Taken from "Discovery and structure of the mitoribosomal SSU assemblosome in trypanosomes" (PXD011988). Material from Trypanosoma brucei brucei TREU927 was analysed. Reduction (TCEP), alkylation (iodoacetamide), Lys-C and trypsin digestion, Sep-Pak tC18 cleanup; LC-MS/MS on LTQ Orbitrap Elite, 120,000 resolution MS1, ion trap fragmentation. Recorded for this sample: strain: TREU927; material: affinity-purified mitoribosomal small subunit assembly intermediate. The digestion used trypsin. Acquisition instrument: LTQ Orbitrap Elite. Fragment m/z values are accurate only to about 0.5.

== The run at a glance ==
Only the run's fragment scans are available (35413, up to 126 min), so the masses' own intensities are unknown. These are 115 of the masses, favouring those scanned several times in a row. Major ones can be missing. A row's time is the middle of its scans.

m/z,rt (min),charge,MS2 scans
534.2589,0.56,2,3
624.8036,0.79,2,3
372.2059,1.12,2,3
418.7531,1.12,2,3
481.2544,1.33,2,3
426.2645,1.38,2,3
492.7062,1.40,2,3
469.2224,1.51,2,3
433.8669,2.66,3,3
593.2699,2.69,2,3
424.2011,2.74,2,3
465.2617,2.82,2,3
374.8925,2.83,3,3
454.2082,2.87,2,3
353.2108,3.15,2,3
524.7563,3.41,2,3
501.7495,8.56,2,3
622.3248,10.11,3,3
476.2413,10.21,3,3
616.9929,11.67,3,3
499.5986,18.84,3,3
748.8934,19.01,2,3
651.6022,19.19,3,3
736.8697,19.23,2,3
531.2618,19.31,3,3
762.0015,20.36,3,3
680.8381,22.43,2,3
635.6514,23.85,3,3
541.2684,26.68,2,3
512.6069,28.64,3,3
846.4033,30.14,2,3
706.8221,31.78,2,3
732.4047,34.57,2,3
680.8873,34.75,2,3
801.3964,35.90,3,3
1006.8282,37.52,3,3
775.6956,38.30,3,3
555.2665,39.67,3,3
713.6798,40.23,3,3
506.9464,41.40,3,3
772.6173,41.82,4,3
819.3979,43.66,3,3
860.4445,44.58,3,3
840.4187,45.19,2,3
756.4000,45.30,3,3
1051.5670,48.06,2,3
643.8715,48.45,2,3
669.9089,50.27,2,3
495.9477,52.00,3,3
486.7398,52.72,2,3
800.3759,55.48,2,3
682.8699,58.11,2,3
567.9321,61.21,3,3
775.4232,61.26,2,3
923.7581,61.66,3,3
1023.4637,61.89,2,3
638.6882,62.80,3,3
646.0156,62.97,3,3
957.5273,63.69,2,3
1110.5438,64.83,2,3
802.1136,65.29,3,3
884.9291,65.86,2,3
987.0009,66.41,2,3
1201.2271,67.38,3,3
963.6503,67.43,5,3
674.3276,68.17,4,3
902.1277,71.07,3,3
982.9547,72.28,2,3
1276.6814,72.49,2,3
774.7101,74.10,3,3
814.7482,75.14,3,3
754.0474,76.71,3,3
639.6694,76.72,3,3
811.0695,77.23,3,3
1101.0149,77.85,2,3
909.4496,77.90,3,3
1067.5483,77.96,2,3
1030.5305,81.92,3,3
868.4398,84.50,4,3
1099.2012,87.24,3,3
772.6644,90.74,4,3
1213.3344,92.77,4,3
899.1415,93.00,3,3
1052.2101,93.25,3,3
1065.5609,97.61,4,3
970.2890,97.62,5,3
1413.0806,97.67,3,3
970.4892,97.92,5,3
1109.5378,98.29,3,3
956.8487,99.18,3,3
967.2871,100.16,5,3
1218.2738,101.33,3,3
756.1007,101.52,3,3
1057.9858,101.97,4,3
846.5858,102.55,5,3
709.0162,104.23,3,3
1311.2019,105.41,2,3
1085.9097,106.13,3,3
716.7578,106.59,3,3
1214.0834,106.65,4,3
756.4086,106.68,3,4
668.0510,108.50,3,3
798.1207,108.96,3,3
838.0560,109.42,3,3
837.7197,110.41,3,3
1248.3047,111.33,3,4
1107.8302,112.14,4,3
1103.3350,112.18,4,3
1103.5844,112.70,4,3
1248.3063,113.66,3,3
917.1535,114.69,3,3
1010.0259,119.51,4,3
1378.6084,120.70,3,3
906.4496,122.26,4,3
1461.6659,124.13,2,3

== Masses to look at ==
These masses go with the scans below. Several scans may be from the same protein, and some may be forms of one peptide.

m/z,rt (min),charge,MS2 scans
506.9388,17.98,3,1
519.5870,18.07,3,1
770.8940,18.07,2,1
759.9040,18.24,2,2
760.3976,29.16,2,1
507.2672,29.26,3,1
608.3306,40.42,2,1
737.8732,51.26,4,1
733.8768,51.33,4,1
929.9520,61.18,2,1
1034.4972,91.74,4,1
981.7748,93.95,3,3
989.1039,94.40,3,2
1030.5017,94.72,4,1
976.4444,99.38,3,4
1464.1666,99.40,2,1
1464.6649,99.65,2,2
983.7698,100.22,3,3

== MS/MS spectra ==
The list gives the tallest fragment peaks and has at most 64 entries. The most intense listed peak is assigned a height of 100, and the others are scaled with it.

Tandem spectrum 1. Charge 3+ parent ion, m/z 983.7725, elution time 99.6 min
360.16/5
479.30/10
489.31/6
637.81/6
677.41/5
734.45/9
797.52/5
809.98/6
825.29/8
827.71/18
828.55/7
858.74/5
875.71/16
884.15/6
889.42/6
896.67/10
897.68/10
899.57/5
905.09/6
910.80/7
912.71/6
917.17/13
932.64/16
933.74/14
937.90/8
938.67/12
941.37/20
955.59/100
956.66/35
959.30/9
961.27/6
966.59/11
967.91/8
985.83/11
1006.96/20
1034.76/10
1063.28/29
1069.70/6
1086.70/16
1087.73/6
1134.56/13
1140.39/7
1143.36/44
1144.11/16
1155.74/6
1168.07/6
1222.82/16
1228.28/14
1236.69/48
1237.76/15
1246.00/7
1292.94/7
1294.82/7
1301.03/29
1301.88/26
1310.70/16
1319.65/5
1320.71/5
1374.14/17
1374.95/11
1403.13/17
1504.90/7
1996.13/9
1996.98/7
Suggested sequence: no confident match

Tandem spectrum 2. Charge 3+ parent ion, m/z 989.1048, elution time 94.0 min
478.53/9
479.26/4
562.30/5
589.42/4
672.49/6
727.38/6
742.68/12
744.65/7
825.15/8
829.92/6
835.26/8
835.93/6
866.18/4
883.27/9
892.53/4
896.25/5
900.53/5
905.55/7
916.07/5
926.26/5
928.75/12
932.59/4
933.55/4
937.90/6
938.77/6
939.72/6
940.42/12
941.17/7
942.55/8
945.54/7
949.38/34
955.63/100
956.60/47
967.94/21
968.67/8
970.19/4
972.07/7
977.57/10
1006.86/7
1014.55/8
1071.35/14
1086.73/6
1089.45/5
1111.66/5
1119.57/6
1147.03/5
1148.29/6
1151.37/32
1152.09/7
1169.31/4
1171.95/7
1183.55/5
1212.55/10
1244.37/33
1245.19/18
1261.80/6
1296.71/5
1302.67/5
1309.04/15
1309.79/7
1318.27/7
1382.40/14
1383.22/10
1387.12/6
Suggested sequence: MAFEWC(cam)LMNIWNMNM(ox)PGELNIGAGK with a sodium ion in place of a proton (+21.982 Da) (unlocalised) (50%); else MAFEWC(cam)LMNIWNM(ox)NMPGELNIGAGK + a sodium ion in place of a proton (+21.982 Da) (site open) (40%)
The fragments leave the site open.
Source protein: RESC1/2 CYTH-like domain-containing protein (28H13.250, Q586X1)
Matched peaks under the best match:
479.26,b4
672.49,y7
742.68,y14^2+
835.26,y15^2+
883.27,y16-H2O^2+ or y16-NH3^2+
940.42,y17-NH3^2+ or y17-H2O^2+
949.38,y17^2+
977.57,y10
1014.55,y18^2+
1071.35,y19^2+
1151.37,y20^2+
1183.55,b9
1244.37,y21^2+
1296.71,b10
1309.04,y22^2+ or b21-H2O^2+
1382.40,y23^2+

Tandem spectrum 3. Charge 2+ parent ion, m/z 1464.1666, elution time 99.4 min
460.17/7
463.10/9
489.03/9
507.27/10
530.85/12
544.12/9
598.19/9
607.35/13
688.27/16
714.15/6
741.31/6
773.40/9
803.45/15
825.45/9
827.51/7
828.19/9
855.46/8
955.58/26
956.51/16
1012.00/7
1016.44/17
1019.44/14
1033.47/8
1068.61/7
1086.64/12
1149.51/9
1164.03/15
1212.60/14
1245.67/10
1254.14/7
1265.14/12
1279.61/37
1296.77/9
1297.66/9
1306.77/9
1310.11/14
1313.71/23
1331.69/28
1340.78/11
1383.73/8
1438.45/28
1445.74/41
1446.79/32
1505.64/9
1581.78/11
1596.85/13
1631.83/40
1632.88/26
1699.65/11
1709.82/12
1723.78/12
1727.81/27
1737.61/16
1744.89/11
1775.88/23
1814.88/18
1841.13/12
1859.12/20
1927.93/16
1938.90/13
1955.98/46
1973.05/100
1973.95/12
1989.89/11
Suggested sequence: MAFEWC(cam)LMNIWNMNMPGELNIGAGK (90%)
Source protein: RESC1/2 CYTH-like domain-containing protein (28H13.250, Q586X1)
Matched peaks:
825.45,b6
955.58,y10
956.51,y10 M+1
1068.61,y11-H2O
1086.64,y11
1279.61,b10-NH3
1296.77,b10
1297.66,b10 M+1
1313.71,y13-H2O
1331.69,y13
1445.74,y14
1446.79,y14 M+1
1596.85,b12
1631.83,y15
1632.88,y15 M+1
1709.82,b13-H2O
1727.81,b13
1744.89,y16
1973.05,b15 or y18-NH3
1989.89,y18

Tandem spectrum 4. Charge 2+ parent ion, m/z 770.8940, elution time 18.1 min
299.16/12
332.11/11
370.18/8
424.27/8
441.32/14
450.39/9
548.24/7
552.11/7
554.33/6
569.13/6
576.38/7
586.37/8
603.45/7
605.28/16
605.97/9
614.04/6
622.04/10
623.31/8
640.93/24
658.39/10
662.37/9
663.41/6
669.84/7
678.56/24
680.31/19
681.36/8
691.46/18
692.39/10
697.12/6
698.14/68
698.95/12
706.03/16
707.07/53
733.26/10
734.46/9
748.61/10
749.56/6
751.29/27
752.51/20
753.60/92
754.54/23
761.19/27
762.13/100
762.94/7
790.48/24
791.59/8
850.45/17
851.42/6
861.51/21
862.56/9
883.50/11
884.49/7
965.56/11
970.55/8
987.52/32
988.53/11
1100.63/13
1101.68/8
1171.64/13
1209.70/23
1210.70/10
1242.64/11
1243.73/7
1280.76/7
Suggested sequence: NALAAIHVAPNDANK with a sodium ion in place of a proton (+21.982 Da) (unlocalised) (90%)
Source protein: RESC1/2 CYTH-like domain-containing protein (28H13.250, Q586X1)
Matched peaks:
299.16,b3
332.11,y3
370.18,b4
424.27,b5-NH3
441.32,b5
554.33,b6
586.37,y11^2+
622.04,y12^2+
640.93,b13^2+
662.37,y6-H2O
678.56,y13^2+
680.31,y6
681.36,y6 M+1
691.46,b7
692.39,b7 M+1
698.14,b14^2+
751.29,y7
762.13,prec-H2O^2+
790.48,b8
791.59,b8 M+1
850.45,y8
851.42,y8 M+1
861.51,b9
862.56,b9 M+1
987.52,y9
988.53,y9 M+1
1100.63,y10
1101.68,y10 M+1
1171.64,y11
1209.70,b12
1210.70,b12 M+1
1242.64,y12
1243.73,y12 M+1
1280.76,b13

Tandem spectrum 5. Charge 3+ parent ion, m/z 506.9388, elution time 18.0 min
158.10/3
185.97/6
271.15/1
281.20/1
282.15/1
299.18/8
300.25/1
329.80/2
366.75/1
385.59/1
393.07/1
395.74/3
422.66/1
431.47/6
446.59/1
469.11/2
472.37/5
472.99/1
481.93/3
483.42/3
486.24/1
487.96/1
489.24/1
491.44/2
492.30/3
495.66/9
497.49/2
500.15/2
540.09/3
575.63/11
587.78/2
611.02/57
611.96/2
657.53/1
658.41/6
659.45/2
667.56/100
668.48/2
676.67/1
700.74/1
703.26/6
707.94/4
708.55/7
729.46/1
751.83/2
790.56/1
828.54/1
Compared with scan 4, the neutral mass is about 21.98 Da lighter. The peaks in common include scan 4's b3. Moved by the same mass, divided by the ion's charge: that scan's y11^2+ to 575.63, y12^2+ to 611.02, y13^2+ to 667.56.
Suggested sequence: NALAAIHVAPNDANK (99%)
Source protein: RESC1/2 CYTH-like domain-containing protein (28H13.250, Q586X1)
Matched peaks:
158.10,a2
185.97,b2
299.18,b3
329.80,y6^2+
395.74,b8^2+
431.47,b9^2+
483.42,y9^2+
540.09,y10^2+
575.63,y11^2+
611.02,y12^2+
667.56,y13^2+

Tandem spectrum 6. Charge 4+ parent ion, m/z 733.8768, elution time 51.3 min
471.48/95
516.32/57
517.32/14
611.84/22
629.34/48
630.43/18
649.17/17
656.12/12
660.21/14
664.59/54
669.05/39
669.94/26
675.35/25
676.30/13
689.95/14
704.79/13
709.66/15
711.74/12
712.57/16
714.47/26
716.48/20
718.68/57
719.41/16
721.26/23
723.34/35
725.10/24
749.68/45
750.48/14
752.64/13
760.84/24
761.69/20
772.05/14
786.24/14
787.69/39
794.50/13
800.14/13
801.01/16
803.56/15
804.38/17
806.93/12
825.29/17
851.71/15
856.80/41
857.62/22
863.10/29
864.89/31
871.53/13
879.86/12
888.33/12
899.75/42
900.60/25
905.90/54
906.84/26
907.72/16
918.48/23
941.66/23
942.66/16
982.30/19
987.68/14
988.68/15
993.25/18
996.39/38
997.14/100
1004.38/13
Suggested sequence: AFQLLHSETATDVGIASIDPSKLPGQSK with a sodium ion in place of a proton (+21.982 Da) (unlocalised) (90%)
Source protein: RESC1/2 CYTH-like domain-containing protein (28H13.250, Q586X1)
Matched peaks:
471.48,y9^2+
516.32,y5
517.32,y5 M+1
629.34,y6
630.43,y6 M+1
664.59,y13^2+
669.05,b12^2+
718.68,b13^2+
721.26,y14^2+
749.68,y15^2+
787.69,y23^3+
803.56,b15^2+
856.80,y17^2+
905.90,y26^3+
941.66,y9
993.25,y20^2+
996.39,b19^2+

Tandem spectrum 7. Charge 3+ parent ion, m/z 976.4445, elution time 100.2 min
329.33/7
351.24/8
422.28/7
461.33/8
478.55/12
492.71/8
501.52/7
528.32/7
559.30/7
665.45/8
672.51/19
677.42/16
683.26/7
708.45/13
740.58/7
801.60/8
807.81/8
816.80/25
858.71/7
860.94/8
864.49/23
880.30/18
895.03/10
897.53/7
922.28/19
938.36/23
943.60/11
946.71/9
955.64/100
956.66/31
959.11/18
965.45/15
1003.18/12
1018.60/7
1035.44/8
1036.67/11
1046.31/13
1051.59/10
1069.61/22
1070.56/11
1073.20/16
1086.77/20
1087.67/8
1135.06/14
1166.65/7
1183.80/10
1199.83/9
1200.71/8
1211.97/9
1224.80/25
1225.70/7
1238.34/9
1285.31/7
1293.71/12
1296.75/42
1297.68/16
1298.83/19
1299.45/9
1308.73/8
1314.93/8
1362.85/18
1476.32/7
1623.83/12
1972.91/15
The same neutral mass as scan 3, at another charge. The peaks in common include that scan's b10, y10 and y11.
Suggested sequence: MAFEWC(cam)LMNIWNMNMPGELNIGAGK (99%)
Source protein: RESC1/2 CYTH-like domain-containing protein (28H13.250, Q586X1)
Matched peaks:
461.33,b4-H2O
478.55,y10^2+
559.30,y6
665.45,b5
672.51,y7
801.60,y8
816.80,y15^2+
858.71,y9
938.36,b7
955.64,y10
956.66,y10 M+1
1035.44,b16^2+
1051.59,b8-H2O
1069.61,b8 or y11-NH3
1086.77,y11
1087.67,y11 M+1
1166.65,b9-NH3
1183.80,b9 or y12-NH3
1296.75,b10
1297.68,b10 M+1
1298.83,b21^2+
1362.85,b23^2+
1972.91,b15

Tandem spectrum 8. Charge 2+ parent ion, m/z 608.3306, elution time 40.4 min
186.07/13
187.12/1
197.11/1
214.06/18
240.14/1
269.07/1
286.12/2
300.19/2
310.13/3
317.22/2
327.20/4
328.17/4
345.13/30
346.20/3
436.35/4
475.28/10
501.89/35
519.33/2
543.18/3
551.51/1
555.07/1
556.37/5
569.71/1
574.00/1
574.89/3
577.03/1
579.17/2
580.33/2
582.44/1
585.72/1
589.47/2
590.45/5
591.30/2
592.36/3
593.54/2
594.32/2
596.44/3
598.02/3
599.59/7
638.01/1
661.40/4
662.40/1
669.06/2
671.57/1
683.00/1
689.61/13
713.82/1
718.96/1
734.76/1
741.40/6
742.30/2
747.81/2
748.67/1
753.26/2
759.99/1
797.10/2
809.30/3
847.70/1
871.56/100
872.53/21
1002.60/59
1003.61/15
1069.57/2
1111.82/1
Suggested sequence: NVMPLWTVQK (99%)
Source protein: RESC1/2 CYTH-like domain-containing protein (28H13.250, Q586X1)
Matched peaks:
186.07,a2
214.06,b2
317.22,a3
327.20,b3-H2O
345.13,b3
436.35,y7^2+
475.28,y4
501.89,y8^2+
661.40,y5
662.40,y5 M+1
741.40,b6
742.30,b6 M+1
871.56,y7
872.53,y7 M+1
1002.60,y8
1003.61,y8 M+1
1069.57,b9

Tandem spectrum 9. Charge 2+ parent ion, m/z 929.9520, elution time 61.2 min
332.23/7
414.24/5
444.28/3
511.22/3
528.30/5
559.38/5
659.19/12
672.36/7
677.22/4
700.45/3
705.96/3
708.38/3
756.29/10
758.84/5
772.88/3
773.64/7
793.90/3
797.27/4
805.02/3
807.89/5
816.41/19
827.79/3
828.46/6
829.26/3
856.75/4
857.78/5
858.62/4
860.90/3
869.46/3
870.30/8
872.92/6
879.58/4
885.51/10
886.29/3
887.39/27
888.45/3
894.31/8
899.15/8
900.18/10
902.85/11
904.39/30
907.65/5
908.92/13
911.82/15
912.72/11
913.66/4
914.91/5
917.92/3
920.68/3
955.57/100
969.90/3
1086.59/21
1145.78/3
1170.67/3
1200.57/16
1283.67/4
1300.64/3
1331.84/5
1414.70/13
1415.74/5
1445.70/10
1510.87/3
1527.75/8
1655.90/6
Compared with scan 7, this peptide measures about 1068.42 Da lighter. Recurring here: scan 7's y6, y7, y10, y11 and y15^2+. Moved by the same mass: that scan's b15 to 904.39 (b7 here).
Suggested sequence: NIWNMNMPGELNIGAGK (99%)
Source protein: RESC1/2 CYTH-like domain-containing protein (28H13.250, Q586X1)
Matched peaks:
332.23,y4
414.24,b3
511.22,b4-NH3
528.30,b4
559.38,y6
659.19,b5
672.36,y7
756.29,b6-NH3
816.41,y15^2+
872.92,y16^2+
887.39,b7-NH3
888.45,b7-NH3 M+1
904.39,b7
955.57,y10
1086.59,y11
1200.57,y12
1283.67,b11-NH3
1300.64,b11
1414.70,b12
1415.74,b12 M+1
1445.70,y14
1527.75,b13
1655.90,b15

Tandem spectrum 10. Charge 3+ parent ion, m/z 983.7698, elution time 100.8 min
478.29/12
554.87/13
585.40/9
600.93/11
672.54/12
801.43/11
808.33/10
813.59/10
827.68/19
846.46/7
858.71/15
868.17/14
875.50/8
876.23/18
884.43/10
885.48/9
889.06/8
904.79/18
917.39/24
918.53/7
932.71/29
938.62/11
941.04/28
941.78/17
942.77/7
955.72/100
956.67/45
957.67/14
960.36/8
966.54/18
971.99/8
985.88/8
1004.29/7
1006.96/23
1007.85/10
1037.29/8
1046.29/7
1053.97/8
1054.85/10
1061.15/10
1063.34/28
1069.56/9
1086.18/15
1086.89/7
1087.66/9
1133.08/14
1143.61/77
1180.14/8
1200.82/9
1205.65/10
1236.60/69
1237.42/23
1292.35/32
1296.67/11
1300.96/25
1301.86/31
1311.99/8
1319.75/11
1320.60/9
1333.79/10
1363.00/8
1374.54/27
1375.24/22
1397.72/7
Suggested sequence: unidentified

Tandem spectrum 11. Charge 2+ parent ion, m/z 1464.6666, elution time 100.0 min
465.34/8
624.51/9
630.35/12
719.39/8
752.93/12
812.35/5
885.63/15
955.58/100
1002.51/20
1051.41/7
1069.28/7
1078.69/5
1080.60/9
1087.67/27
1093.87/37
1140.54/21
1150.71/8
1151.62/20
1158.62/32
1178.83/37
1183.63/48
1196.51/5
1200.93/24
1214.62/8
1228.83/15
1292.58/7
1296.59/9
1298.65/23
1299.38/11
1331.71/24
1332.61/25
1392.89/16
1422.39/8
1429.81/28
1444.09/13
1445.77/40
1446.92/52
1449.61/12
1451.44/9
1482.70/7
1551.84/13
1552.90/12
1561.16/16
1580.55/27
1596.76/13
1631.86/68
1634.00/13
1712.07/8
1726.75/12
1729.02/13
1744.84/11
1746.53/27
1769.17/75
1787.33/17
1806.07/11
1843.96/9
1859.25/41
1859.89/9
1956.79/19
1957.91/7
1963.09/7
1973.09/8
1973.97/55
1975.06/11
Suggested sequence: MAFEWC(cam)LMNIWNMNMPGELNIGAGK as its M+1 isotope (90%)
Source protein: RESC1/2 CYTH-like domain-containing protein (28H13.250, Q586X1)
Matched peaks:
955.58,y10
1051.41,b8-H2O
1183.63,b9
1296.59,b10
1331.71,y13
1445.77,y14
1482.70,b11
1596.76,b12
1631.86,y15
1744.84,y16

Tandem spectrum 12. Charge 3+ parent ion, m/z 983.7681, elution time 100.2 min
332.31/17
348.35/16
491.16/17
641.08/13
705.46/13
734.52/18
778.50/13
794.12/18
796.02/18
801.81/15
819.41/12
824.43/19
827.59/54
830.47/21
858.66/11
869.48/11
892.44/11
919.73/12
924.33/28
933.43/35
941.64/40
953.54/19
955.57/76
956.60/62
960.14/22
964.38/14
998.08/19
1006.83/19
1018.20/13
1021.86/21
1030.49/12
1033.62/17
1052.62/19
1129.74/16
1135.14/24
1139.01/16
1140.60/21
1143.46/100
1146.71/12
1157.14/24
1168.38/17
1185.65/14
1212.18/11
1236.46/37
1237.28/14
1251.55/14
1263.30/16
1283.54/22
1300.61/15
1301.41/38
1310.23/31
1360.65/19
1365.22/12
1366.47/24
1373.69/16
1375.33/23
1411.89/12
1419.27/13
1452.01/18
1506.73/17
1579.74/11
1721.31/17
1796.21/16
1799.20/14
Suggested sequence: unknown

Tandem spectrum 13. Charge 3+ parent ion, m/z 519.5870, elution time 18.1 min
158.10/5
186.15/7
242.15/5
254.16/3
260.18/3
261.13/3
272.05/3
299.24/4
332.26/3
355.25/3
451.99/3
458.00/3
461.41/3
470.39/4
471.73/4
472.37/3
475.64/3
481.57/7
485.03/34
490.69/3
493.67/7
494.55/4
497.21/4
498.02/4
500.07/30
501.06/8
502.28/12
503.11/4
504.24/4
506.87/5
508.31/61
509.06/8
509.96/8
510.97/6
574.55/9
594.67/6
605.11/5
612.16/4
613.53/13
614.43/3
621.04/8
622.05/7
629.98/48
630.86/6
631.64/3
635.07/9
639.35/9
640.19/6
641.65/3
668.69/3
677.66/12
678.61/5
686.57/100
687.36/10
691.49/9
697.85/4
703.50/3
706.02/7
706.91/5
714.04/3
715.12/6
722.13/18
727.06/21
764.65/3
Relative to scan 5, this peptide measures about 37.94 Da heavier. Recurring here: scan 5's b2 and b3. Moved by the same mass, divided by the ion's charge: that scan's y9^2+ to 502.28, y12^2+ to 629.98, y13^2+ to 686.57.
Suggested sequence: NALAAIHVAPNDANK plus a calcium ion in place of two protons (+37.947 Da), site not determined (90%)
Source protein: RESC1/2 CYTH-like domain-containing protein (28H13.250, Q586X1)
Matched peaks:
186.15,b2
261.13,y2
299.24,b3
332.26,y3
485.03,y4
502.28,y9^2+
613.53,b12^2+
621.04,y12-H2O^2+
629.98,y12^2+
677.66,y13-H2O^2+
686.57,y13^2+
691.49,b7
722.13,y14^2+

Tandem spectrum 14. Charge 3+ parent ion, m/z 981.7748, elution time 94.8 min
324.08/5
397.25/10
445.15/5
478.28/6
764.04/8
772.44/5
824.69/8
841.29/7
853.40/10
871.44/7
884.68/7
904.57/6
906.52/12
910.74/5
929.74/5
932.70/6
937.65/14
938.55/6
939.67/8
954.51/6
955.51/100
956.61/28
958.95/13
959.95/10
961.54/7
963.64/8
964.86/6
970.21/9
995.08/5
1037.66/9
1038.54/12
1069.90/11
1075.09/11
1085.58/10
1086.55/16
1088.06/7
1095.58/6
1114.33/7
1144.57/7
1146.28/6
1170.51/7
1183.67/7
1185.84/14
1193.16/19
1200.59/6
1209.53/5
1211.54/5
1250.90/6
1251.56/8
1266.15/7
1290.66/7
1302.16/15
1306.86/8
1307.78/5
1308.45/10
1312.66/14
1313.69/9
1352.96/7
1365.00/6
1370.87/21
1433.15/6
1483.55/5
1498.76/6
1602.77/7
Compared with scan 3, the neutral mass is about 15.98 Da heavier. Recurring here: scan 3's y10 and y11. Moved by the same mass: scan 3's b6 to 841.29, b10 to 1312.66.
Suggested sequence: M(ox)AFEWC(cam)LMNIWNMNMPGELNIGAGK (80%); else MAFEWC(cam)LM(ox)NIWNMNMPGELNIGAGK (10%)
The fragments leave the site open.
Source protein: RESC1/2 CYTH-like domain-containing protein (28H13.250, Q586X1)
Matched peaks under the best match:
445.15,y5
841.29,b6
937.65,y10-H2O
954.51,b7
955.51,y10
956.61,y10 M+1
995.08,b15^2+
1085.58,b8
1086.55,y11
1193.16,b19^2+
1200.59,y12
1306.86,b21^2+
1312.66,b10
1313.69,b10 M+1
1370.87,b23^2+
1498.76,b11

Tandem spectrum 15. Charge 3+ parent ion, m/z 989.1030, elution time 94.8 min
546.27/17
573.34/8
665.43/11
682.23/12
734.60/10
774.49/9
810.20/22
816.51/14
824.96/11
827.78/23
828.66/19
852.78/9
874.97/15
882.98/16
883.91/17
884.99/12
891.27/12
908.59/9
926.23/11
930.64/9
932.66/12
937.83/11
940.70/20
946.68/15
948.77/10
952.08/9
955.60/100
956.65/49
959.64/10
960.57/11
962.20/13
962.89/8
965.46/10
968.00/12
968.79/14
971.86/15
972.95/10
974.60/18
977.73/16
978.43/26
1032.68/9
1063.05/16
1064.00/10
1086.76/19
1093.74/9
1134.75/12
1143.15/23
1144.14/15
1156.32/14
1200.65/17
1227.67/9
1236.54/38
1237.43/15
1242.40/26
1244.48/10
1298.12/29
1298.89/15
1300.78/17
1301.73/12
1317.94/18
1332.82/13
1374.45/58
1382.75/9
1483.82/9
Suggested sequence: no peptide assigned

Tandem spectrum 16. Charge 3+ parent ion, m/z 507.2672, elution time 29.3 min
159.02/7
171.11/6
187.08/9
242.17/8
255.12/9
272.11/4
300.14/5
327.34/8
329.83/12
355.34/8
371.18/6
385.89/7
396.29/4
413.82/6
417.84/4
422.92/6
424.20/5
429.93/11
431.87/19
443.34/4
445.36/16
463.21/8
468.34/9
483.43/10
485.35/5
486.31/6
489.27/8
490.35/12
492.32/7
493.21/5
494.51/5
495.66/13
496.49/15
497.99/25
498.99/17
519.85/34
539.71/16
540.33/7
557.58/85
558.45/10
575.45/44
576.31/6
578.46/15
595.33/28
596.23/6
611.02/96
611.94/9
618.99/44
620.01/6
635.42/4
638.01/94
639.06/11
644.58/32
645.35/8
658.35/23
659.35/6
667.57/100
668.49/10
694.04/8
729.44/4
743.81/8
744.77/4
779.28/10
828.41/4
Compared with scan 5, this peptide measures about 0.99 Da heavier. Shared peaks include that scan's b9^2+, y6^2+, y9^2+, y10^2+, y11^2+, y12^2+ and y13^2+.
Suggested sequence: N(deam)ALAAIHVAPNDANK (98%)
Source protein: RESC1/2 CYTH-like domain-containing protein (28H13.250, Q586X1)
Matched peaks:
159.02,a2
187.08,b2
300.14,b3
329.83,y6^2+
371.18,b4
396.29,b8^2+
424.20,b5-H2O
431.87,b9^2+
445.36,y13^3+
483.43,y9^2+
539.71,y10^2+
575.45,y11^2+
611.02,y12^2+
658.35,y6
659.35,y6 M+1
667.57,y13^2+
729.44,y7
828.41,y8

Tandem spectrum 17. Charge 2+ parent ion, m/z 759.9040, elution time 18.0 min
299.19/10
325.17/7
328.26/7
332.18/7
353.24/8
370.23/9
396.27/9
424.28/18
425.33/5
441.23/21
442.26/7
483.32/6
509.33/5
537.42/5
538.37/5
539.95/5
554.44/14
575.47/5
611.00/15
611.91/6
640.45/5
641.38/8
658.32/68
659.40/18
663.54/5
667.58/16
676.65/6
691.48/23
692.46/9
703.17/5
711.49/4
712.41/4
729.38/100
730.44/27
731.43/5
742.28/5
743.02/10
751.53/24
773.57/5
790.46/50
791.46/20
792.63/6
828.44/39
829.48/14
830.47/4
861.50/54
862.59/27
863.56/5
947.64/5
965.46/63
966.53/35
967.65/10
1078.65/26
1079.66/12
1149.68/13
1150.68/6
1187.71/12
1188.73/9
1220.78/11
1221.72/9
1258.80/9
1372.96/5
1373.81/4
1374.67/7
Same neutral mass as scan 5, at another charge and at about the same time. The peaks in common include that scan's b3, y9^2+, y10^2+, y11^2+, y12^2+ and y13^2+.
Suggested sequence: NALAAIHVAPNDANK (99%)
Source protein: RESC1/2 CYTH-like domain-containing protein (28H13.250, Q586X1)
Matched peaks:
299.19,b3
332.18,y3
353.24,b4-NH3
370.23,b4
424.28,b5-NH3
425.33,b5-NH3 M+1
441.23,b5
442.26,b5 M+1
483.32,y9^2+
537.42,b6-NH3
539.95,y10^2+
554.44,b6
575.47,y11^2+
611.00,y12^2+
640.45,y6-H2O
641.38,y6-NH3
658.32,y6
659.40,y6 M+1
667.58,y13^2+
691.48,b7
692.46,b7 M+1
703.17,y14^2+
711.49,y7-H2O
729.38,y7
730.44,y7 M+1
773.57,b8-NH3
790.46,b8
791.46,b8 M+1
828.44,y8
829.48,y8 M+1
861.50,b9
862.59,b9 M+1
947.64,y9-H2O
965.46,y9
966.53,y9 M+1
1078.65,y10
1079.66,y10 M+1
1149.68,y11
1150.68,y11 M+1
1187.71,b12
1188.73,b12 M+1
1220.78,y12
1221.72,y12 M+1
1258.80,b13
1372.96,b14
1373.81,b14 M+1

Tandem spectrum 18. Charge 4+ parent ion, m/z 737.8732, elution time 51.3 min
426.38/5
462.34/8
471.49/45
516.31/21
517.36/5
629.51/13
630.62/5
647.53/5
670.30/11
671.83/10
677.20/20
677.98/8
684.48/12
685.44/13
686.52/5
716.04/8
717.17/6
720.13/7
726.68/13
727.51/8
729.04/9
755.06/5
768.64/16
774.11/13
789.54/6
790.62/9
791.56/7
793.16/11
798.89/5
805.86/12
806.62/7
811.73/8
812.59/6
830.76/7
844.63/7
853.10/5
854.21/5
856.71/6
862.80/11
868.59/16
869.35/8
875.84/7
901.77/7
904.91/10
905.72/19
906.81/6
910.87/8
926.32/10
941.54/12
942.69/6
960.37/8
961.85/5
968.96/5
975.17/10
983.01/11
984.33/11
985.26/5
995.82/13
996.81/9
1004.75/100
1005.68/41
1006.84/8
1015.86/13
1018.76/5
Compared with scan 6, the neutral mass is about 15.99 Da heavier. Shared peaks include that scan's y5, y6, y9 and y9^2+. Shifted by that mass, divided by the ion's charge: scan 6's b13^2+ to 726.68, b19^2+ to 1004.75.
Suggested sequence: AFQLLHSETATDVGIASIDPSKLPGQSK plus a calcium ion in place of two protons (+37.947 Da), site not determined (90%)
Source protein: RESC1/2 CYTH-like domain-containing protein (28H13.250, Q586X1)
Matched peaks:
471.49,y9^2+
516.31,y5
517.36,y5 M+1
629.51,y6
630.62,y6 M+1
726.68,b13^2+
755.06,b14^2+
811.73,b15^2+ or b23^3+
844.63,y8
926.32,y18^2+ or b8
941.54,y9
942.69,y9 M+1
1004.75,b19^2+

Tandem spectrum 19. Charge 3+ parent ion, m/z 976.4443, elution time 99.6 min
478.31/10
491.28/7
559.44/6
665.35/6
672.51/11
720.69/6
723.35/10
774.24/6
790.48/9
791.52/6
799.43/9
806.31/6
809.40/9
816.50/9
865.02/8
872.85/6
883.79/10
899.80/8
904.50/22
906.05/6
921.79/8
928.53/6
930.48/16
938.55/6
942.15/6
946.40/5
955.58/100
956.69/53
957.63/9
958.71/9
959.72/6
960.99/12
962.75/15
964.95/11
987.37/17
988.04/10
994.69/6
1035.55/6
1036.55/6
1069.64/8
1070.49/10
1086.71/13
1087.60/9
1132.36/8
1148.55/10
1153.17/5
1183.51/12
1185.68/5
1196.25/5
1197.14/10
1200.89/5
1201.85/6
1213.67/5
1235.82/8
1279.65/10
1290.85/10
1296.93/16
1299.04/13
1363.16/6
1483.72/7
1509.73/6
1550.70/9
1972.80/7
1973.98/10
The same precursor as scan 7. Shared peaks include that scan's b16^2+, b21^2+, y6, y7, y10, y10^2+, y11 and y15^2+.
Suggested sequence: MAFEWC(cam)LMNIWNMNMPGELNIGAGK (99%)
Source protein: RESC1/2 CYTH-like domain-containing protein (28H13.250, Q586X1)
Matched peaks:
478.31,y10^2+
559.44,y6
665.35,b5
672.51,y7
723.35,y14^2+
816.50,y15^2+
921.79,b14^2+ or y17-NH3^2+
955.58,y10
956.69,y10 M+1
987.37,b15^2+ or y18-NH3^2+
1035.55,b16^2+
1069.64,b8 or y11-NH3
1086.71,y11
1087.60,y11 M+1
1132.36,y20^2+
1183.51,b9
1200.89,y12
1279.65,b10-NH3
1299.04,b21^2+
1972.80,b15

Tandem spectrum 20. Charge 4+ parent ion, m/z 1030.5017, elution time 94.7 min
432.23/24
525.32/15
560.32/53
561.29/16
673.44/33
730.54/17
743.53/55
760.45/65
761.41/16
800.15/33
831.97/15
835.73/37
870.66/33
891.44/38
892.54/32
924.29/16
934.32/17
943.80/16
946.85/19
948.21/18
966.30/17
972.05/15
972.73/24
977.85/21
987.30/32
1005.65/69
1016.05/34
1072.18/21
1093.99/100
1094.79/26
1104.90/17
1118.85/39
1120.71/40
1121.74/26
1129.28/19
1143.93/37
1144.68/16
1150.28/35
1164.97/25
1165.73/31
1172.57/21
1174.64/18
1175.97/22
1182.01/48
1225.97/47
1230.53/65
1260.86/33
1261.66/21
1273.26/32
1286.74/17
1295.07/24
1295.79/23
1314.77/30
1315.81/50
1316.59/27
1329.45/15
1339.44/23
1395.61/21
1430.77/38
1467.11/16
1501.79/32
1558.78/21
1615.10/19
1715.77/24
Suggested sequence: HLYAQHPYAWFAIASESNVAAMESLAAALNMSIQQER (99%)
Source protein: RESC1/2 CYTH-like domain-containing protein (28H13.250, Q586X1)
Matched peaks:
432.23,y3
560.32,y4
561.29,y4 M+1
673.44,y5
743.53,b12^2+
760.45,y6
761.41,y6 M+1
800.15,b13^2+
835.73,b14^2+
891.44,y7
943.80,b16^2+
977.85,b27^3+
987.30,b17^2+
1005.65,y8
1093.99,b19^2+
1118.85,y9
1129.28,b20^2+
1164.97,b21^2+
1172.57,y10-NH3
1182.01,y22^2+
1225.97,y23^2+
1230.53,b22^2+
1260.86,y11
1295.07,b23^2+
1315.81,b36^3+
1329.45,b24-H2O^2+
1615.10,b30^2+

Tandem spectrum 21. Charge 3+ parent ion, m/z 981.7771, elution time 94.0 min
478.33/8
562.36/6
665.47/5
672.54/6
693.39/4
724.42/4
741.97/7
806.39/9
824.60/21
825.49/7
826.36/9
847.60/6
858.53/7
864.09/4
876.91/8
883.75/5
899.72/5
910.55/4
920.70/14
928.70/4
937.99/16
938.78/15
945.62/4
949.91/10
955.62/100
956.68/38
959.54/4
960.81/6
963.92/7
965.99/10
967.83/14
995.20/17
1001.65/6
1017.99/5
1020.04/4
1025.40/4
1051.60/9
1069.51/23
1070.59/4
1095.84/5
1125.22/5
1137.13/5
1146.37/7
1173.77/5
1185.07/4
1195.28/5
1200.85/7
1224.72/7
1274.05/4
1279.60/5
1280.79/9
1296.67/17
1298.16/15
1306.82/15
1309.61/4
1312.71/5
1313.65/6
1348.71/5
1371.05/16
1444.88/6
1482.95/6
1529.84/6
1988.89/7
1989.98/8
Compared with scan 7, the neutral mass is about 16.00 Da heavier. The peaks in common include that scan's b10, y7, y9, y10 and y10^2+. Moved by the same mass, divided by the ion's charge: that scan's b15 to 1988.89, b21^2+ to 1306.82, y15^2+ to 824.60.
Suggested sequence: MAFEWC(cam)LMNIWNM(ox)NMPGELNIGAGK (55%); else MAFEWC(cam)LMNIWNMNM(ox)PGELNIGAGK (35%)
The fragments leave the site open.
Source protein: RESC1/2 CYTH-like domain-containing protein (28H13.250, Q586X1)
Matched peaks under the best match:
478.33,y10^2+
672.54,y7
824.60,y15^2+
858.53,y9
920.70,b14-H2O^2+
937.99,y17^2+
955.62,y10
956.68,y10 M+1
995.20,b15^2+
1069.51,b8
1070.59,b8 M+1
1200.85,y12
1279.60,b10-NH3
1296.67,b10
1306.82,b21^2+
1371.05,b23^2+ or y23^2+
1988.89,b15
1989.98,b15 M+1

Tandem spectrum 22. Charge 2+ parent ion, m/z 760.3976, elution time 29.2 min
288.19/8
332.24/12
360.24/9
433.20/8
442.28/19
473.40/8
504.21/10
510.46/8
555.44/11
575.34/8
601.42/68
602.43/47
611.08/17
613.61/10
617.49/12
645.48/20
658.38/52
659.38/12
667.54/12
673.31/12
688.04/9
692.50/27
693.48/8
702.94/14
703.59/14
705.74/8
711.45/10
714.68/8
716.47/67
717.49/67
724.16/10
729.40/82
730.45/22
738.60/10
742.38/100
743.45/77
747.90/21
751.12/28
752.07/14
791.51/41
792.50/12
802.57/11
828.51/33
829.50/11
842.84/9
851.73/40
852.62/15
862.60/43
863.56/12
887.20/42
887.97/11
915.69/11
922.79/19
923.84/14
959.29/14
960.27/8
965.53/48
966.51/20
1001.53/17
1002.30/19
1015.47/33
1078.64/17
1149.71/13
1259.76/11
Same neutral mass as scan 16, at another charge and at about the same time. Shared peaks include that scan's y6, y7, y8, y11^2+, y12^2+ and y13^2+.
Suggested sequence: N(deam)ALAAIHVAPNDANK (98%)
Source protein: RESC1/2 CYTH-like domain-containing protein (28H13.250, Q586X1)
Matched peaks:
332.24,y3
442.28,b5
555.44,b6
575.34,y11^2+
611.08,y12^2+
658.38,y6
659.38,y6 M+1
667.54,y13^2+
692.50,b7
693.48,b7 M+1
702.94,y14^2+
711.45,y7-H2O
729.40,y7
730.45,y7 M+1
791.51,b8
792.50,b8 M+1
828.51,y8
829.50,y8 M+1
862.60,b9
863.56,b9 M+1
965.53,y9
966.51,y9 M+1
1078.64,y10
1149.71,y11
1259.76,b13

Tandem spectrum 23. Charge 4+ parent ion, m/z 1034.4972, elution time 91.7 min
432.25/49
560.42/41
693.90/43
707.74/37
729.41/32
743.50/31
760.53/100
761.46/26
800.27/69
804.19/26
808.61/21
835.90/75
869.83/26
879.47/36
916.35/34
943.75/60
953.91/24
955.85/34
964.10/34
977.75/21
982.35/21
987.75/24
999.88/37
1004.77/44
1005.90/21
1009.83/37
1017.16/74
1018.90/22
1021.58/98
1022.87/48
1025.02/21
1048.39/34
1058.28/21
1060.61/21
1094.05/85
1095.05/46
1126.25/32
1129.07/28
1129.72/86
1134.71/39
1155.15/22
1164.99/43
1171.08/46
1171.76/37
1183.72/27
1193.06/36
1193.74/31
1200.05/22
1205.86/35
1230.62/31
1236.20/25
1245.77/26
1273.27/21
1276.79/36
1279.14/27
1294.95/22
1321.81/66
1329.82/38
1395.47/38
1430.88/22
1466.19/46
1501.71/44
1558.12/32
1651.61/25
Relative to scan 20, this peptide measures about 15.98 Da heavier. The peaks in common include that scan's b16^2+, b20^2+, b21^2+, b23^2+, b27^3+, y3, y4 and y6. Shifted by that mass: scan 20's y8 to 1021.58, y9 to 1134.71, y11 to 1276.79.
Suggested sequence: HLYAQHPYAWFAIASESNVAAMESLAAALNM(ox)SIQQER (99%)
Source protein: RESC1/2 CYTH-like domain-containing protein (28H13.250, Q586X1)
Matched peaks:
432.25,y3
560.42,y4
743.50,b12^2+ or y6-NH3
760.53,y6
761.46,y6 M+1
800.27,b13^2+
943.75,b16^2+
953.91,b26^3+
977.75,b27^3+
1021.58,y8
1025.02,y19^2+
1129.07,b20^2+
1134.71,y9
1155.15,b32^3+
1164.99,b21^2+
1205.86,y10
1276.79,y11
1294.95,b23^2+
1466.19,b27^2+
1501.71,b28^2+
1558.12,b29^2+

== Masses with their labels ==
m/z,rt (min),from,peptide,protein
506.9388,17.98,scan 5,NALAAIHVAPNDANK,28H13.250
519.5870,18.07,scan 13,"NALAAIHVAPNDANK, carrying a calcium ion in place of two protons (+37.947 Da) at an undetermined site",28H13.250
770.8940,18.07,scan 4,"NALAAIHVAPNDANK plus a sodium ion in place of a proton (+21.982 Da), site not determined",28H13.250
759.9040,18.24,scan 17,NALAAIHVAPNDANK,28H13.250
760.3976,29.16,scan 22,N(deam)ALAAIHVAPNDANK,28H13.250
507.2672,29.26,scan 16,N(deam)ALAAIHVAPNDANK,28H13.250
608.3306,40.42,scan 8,NVMPLWTVQK,28H13.250
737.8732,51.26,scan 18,"AFQLLHSETATDVGIASIDPSKLPGQSK and a calcium ion in place of two protons (+37.947 Da), position not fixed by the fragments",28H13.250
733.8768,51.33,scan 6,AFQLLHSETATDVGIASIDPSKLPGQSK with a sodium ion in place of a proton (+21.982 Da) (unlocalised),28H13.250
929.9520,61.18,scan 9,NIWNMNMPGELNIGAGK,28H13.250
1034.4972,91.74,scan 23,HLYAQHPYAWFAIASESNVAAMESLAAALNM(ox)SIQQER,28H13.250
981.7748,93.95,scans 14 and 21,M(ox)AFEWC(cam)LMNIWNMNMPGELNIGAGK (site uncertain),28H13.250
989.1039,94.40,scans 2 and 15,"MAFEWC(cam)LMNIWNMNM(ox)PGELNIGAGK, carrying a sodium ion in place of a proton (+21.982 Da) at an undetermined site (site uncertain)",28H13.250
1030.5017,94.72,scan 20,HLYAQHPYAWFAIASESNVAAMESLAAALNMSIQQER,28H13.250
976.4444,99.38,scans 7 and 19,MAFEWC(cam)LMNIWNMNMPGELNIGAGK,28H13.250
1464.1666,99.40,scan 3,MAFEWC(cam)LMNIWNMNMPGELNIGAGK,28H13.250
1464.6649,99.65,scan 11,MAFEWC(cam)LMNIWNMNMPGELNIGAGK as its M+1 isotope,28H13.250
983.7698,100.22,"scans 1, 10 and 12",unlabelled,-

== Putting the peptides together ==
- Scans 2, 3, 4, 5, 6, 7, 8, 9, 11, 13, 14, 16, 17, 18, 19, 20, 21, 22 and 23: 6 peptides of RESC1/2 CYTH-like domain-containing protein (28H13.250, Q586X1). These scans cover residues 174-201, 204-218, 223-247 and 260-306 of its 492 residues.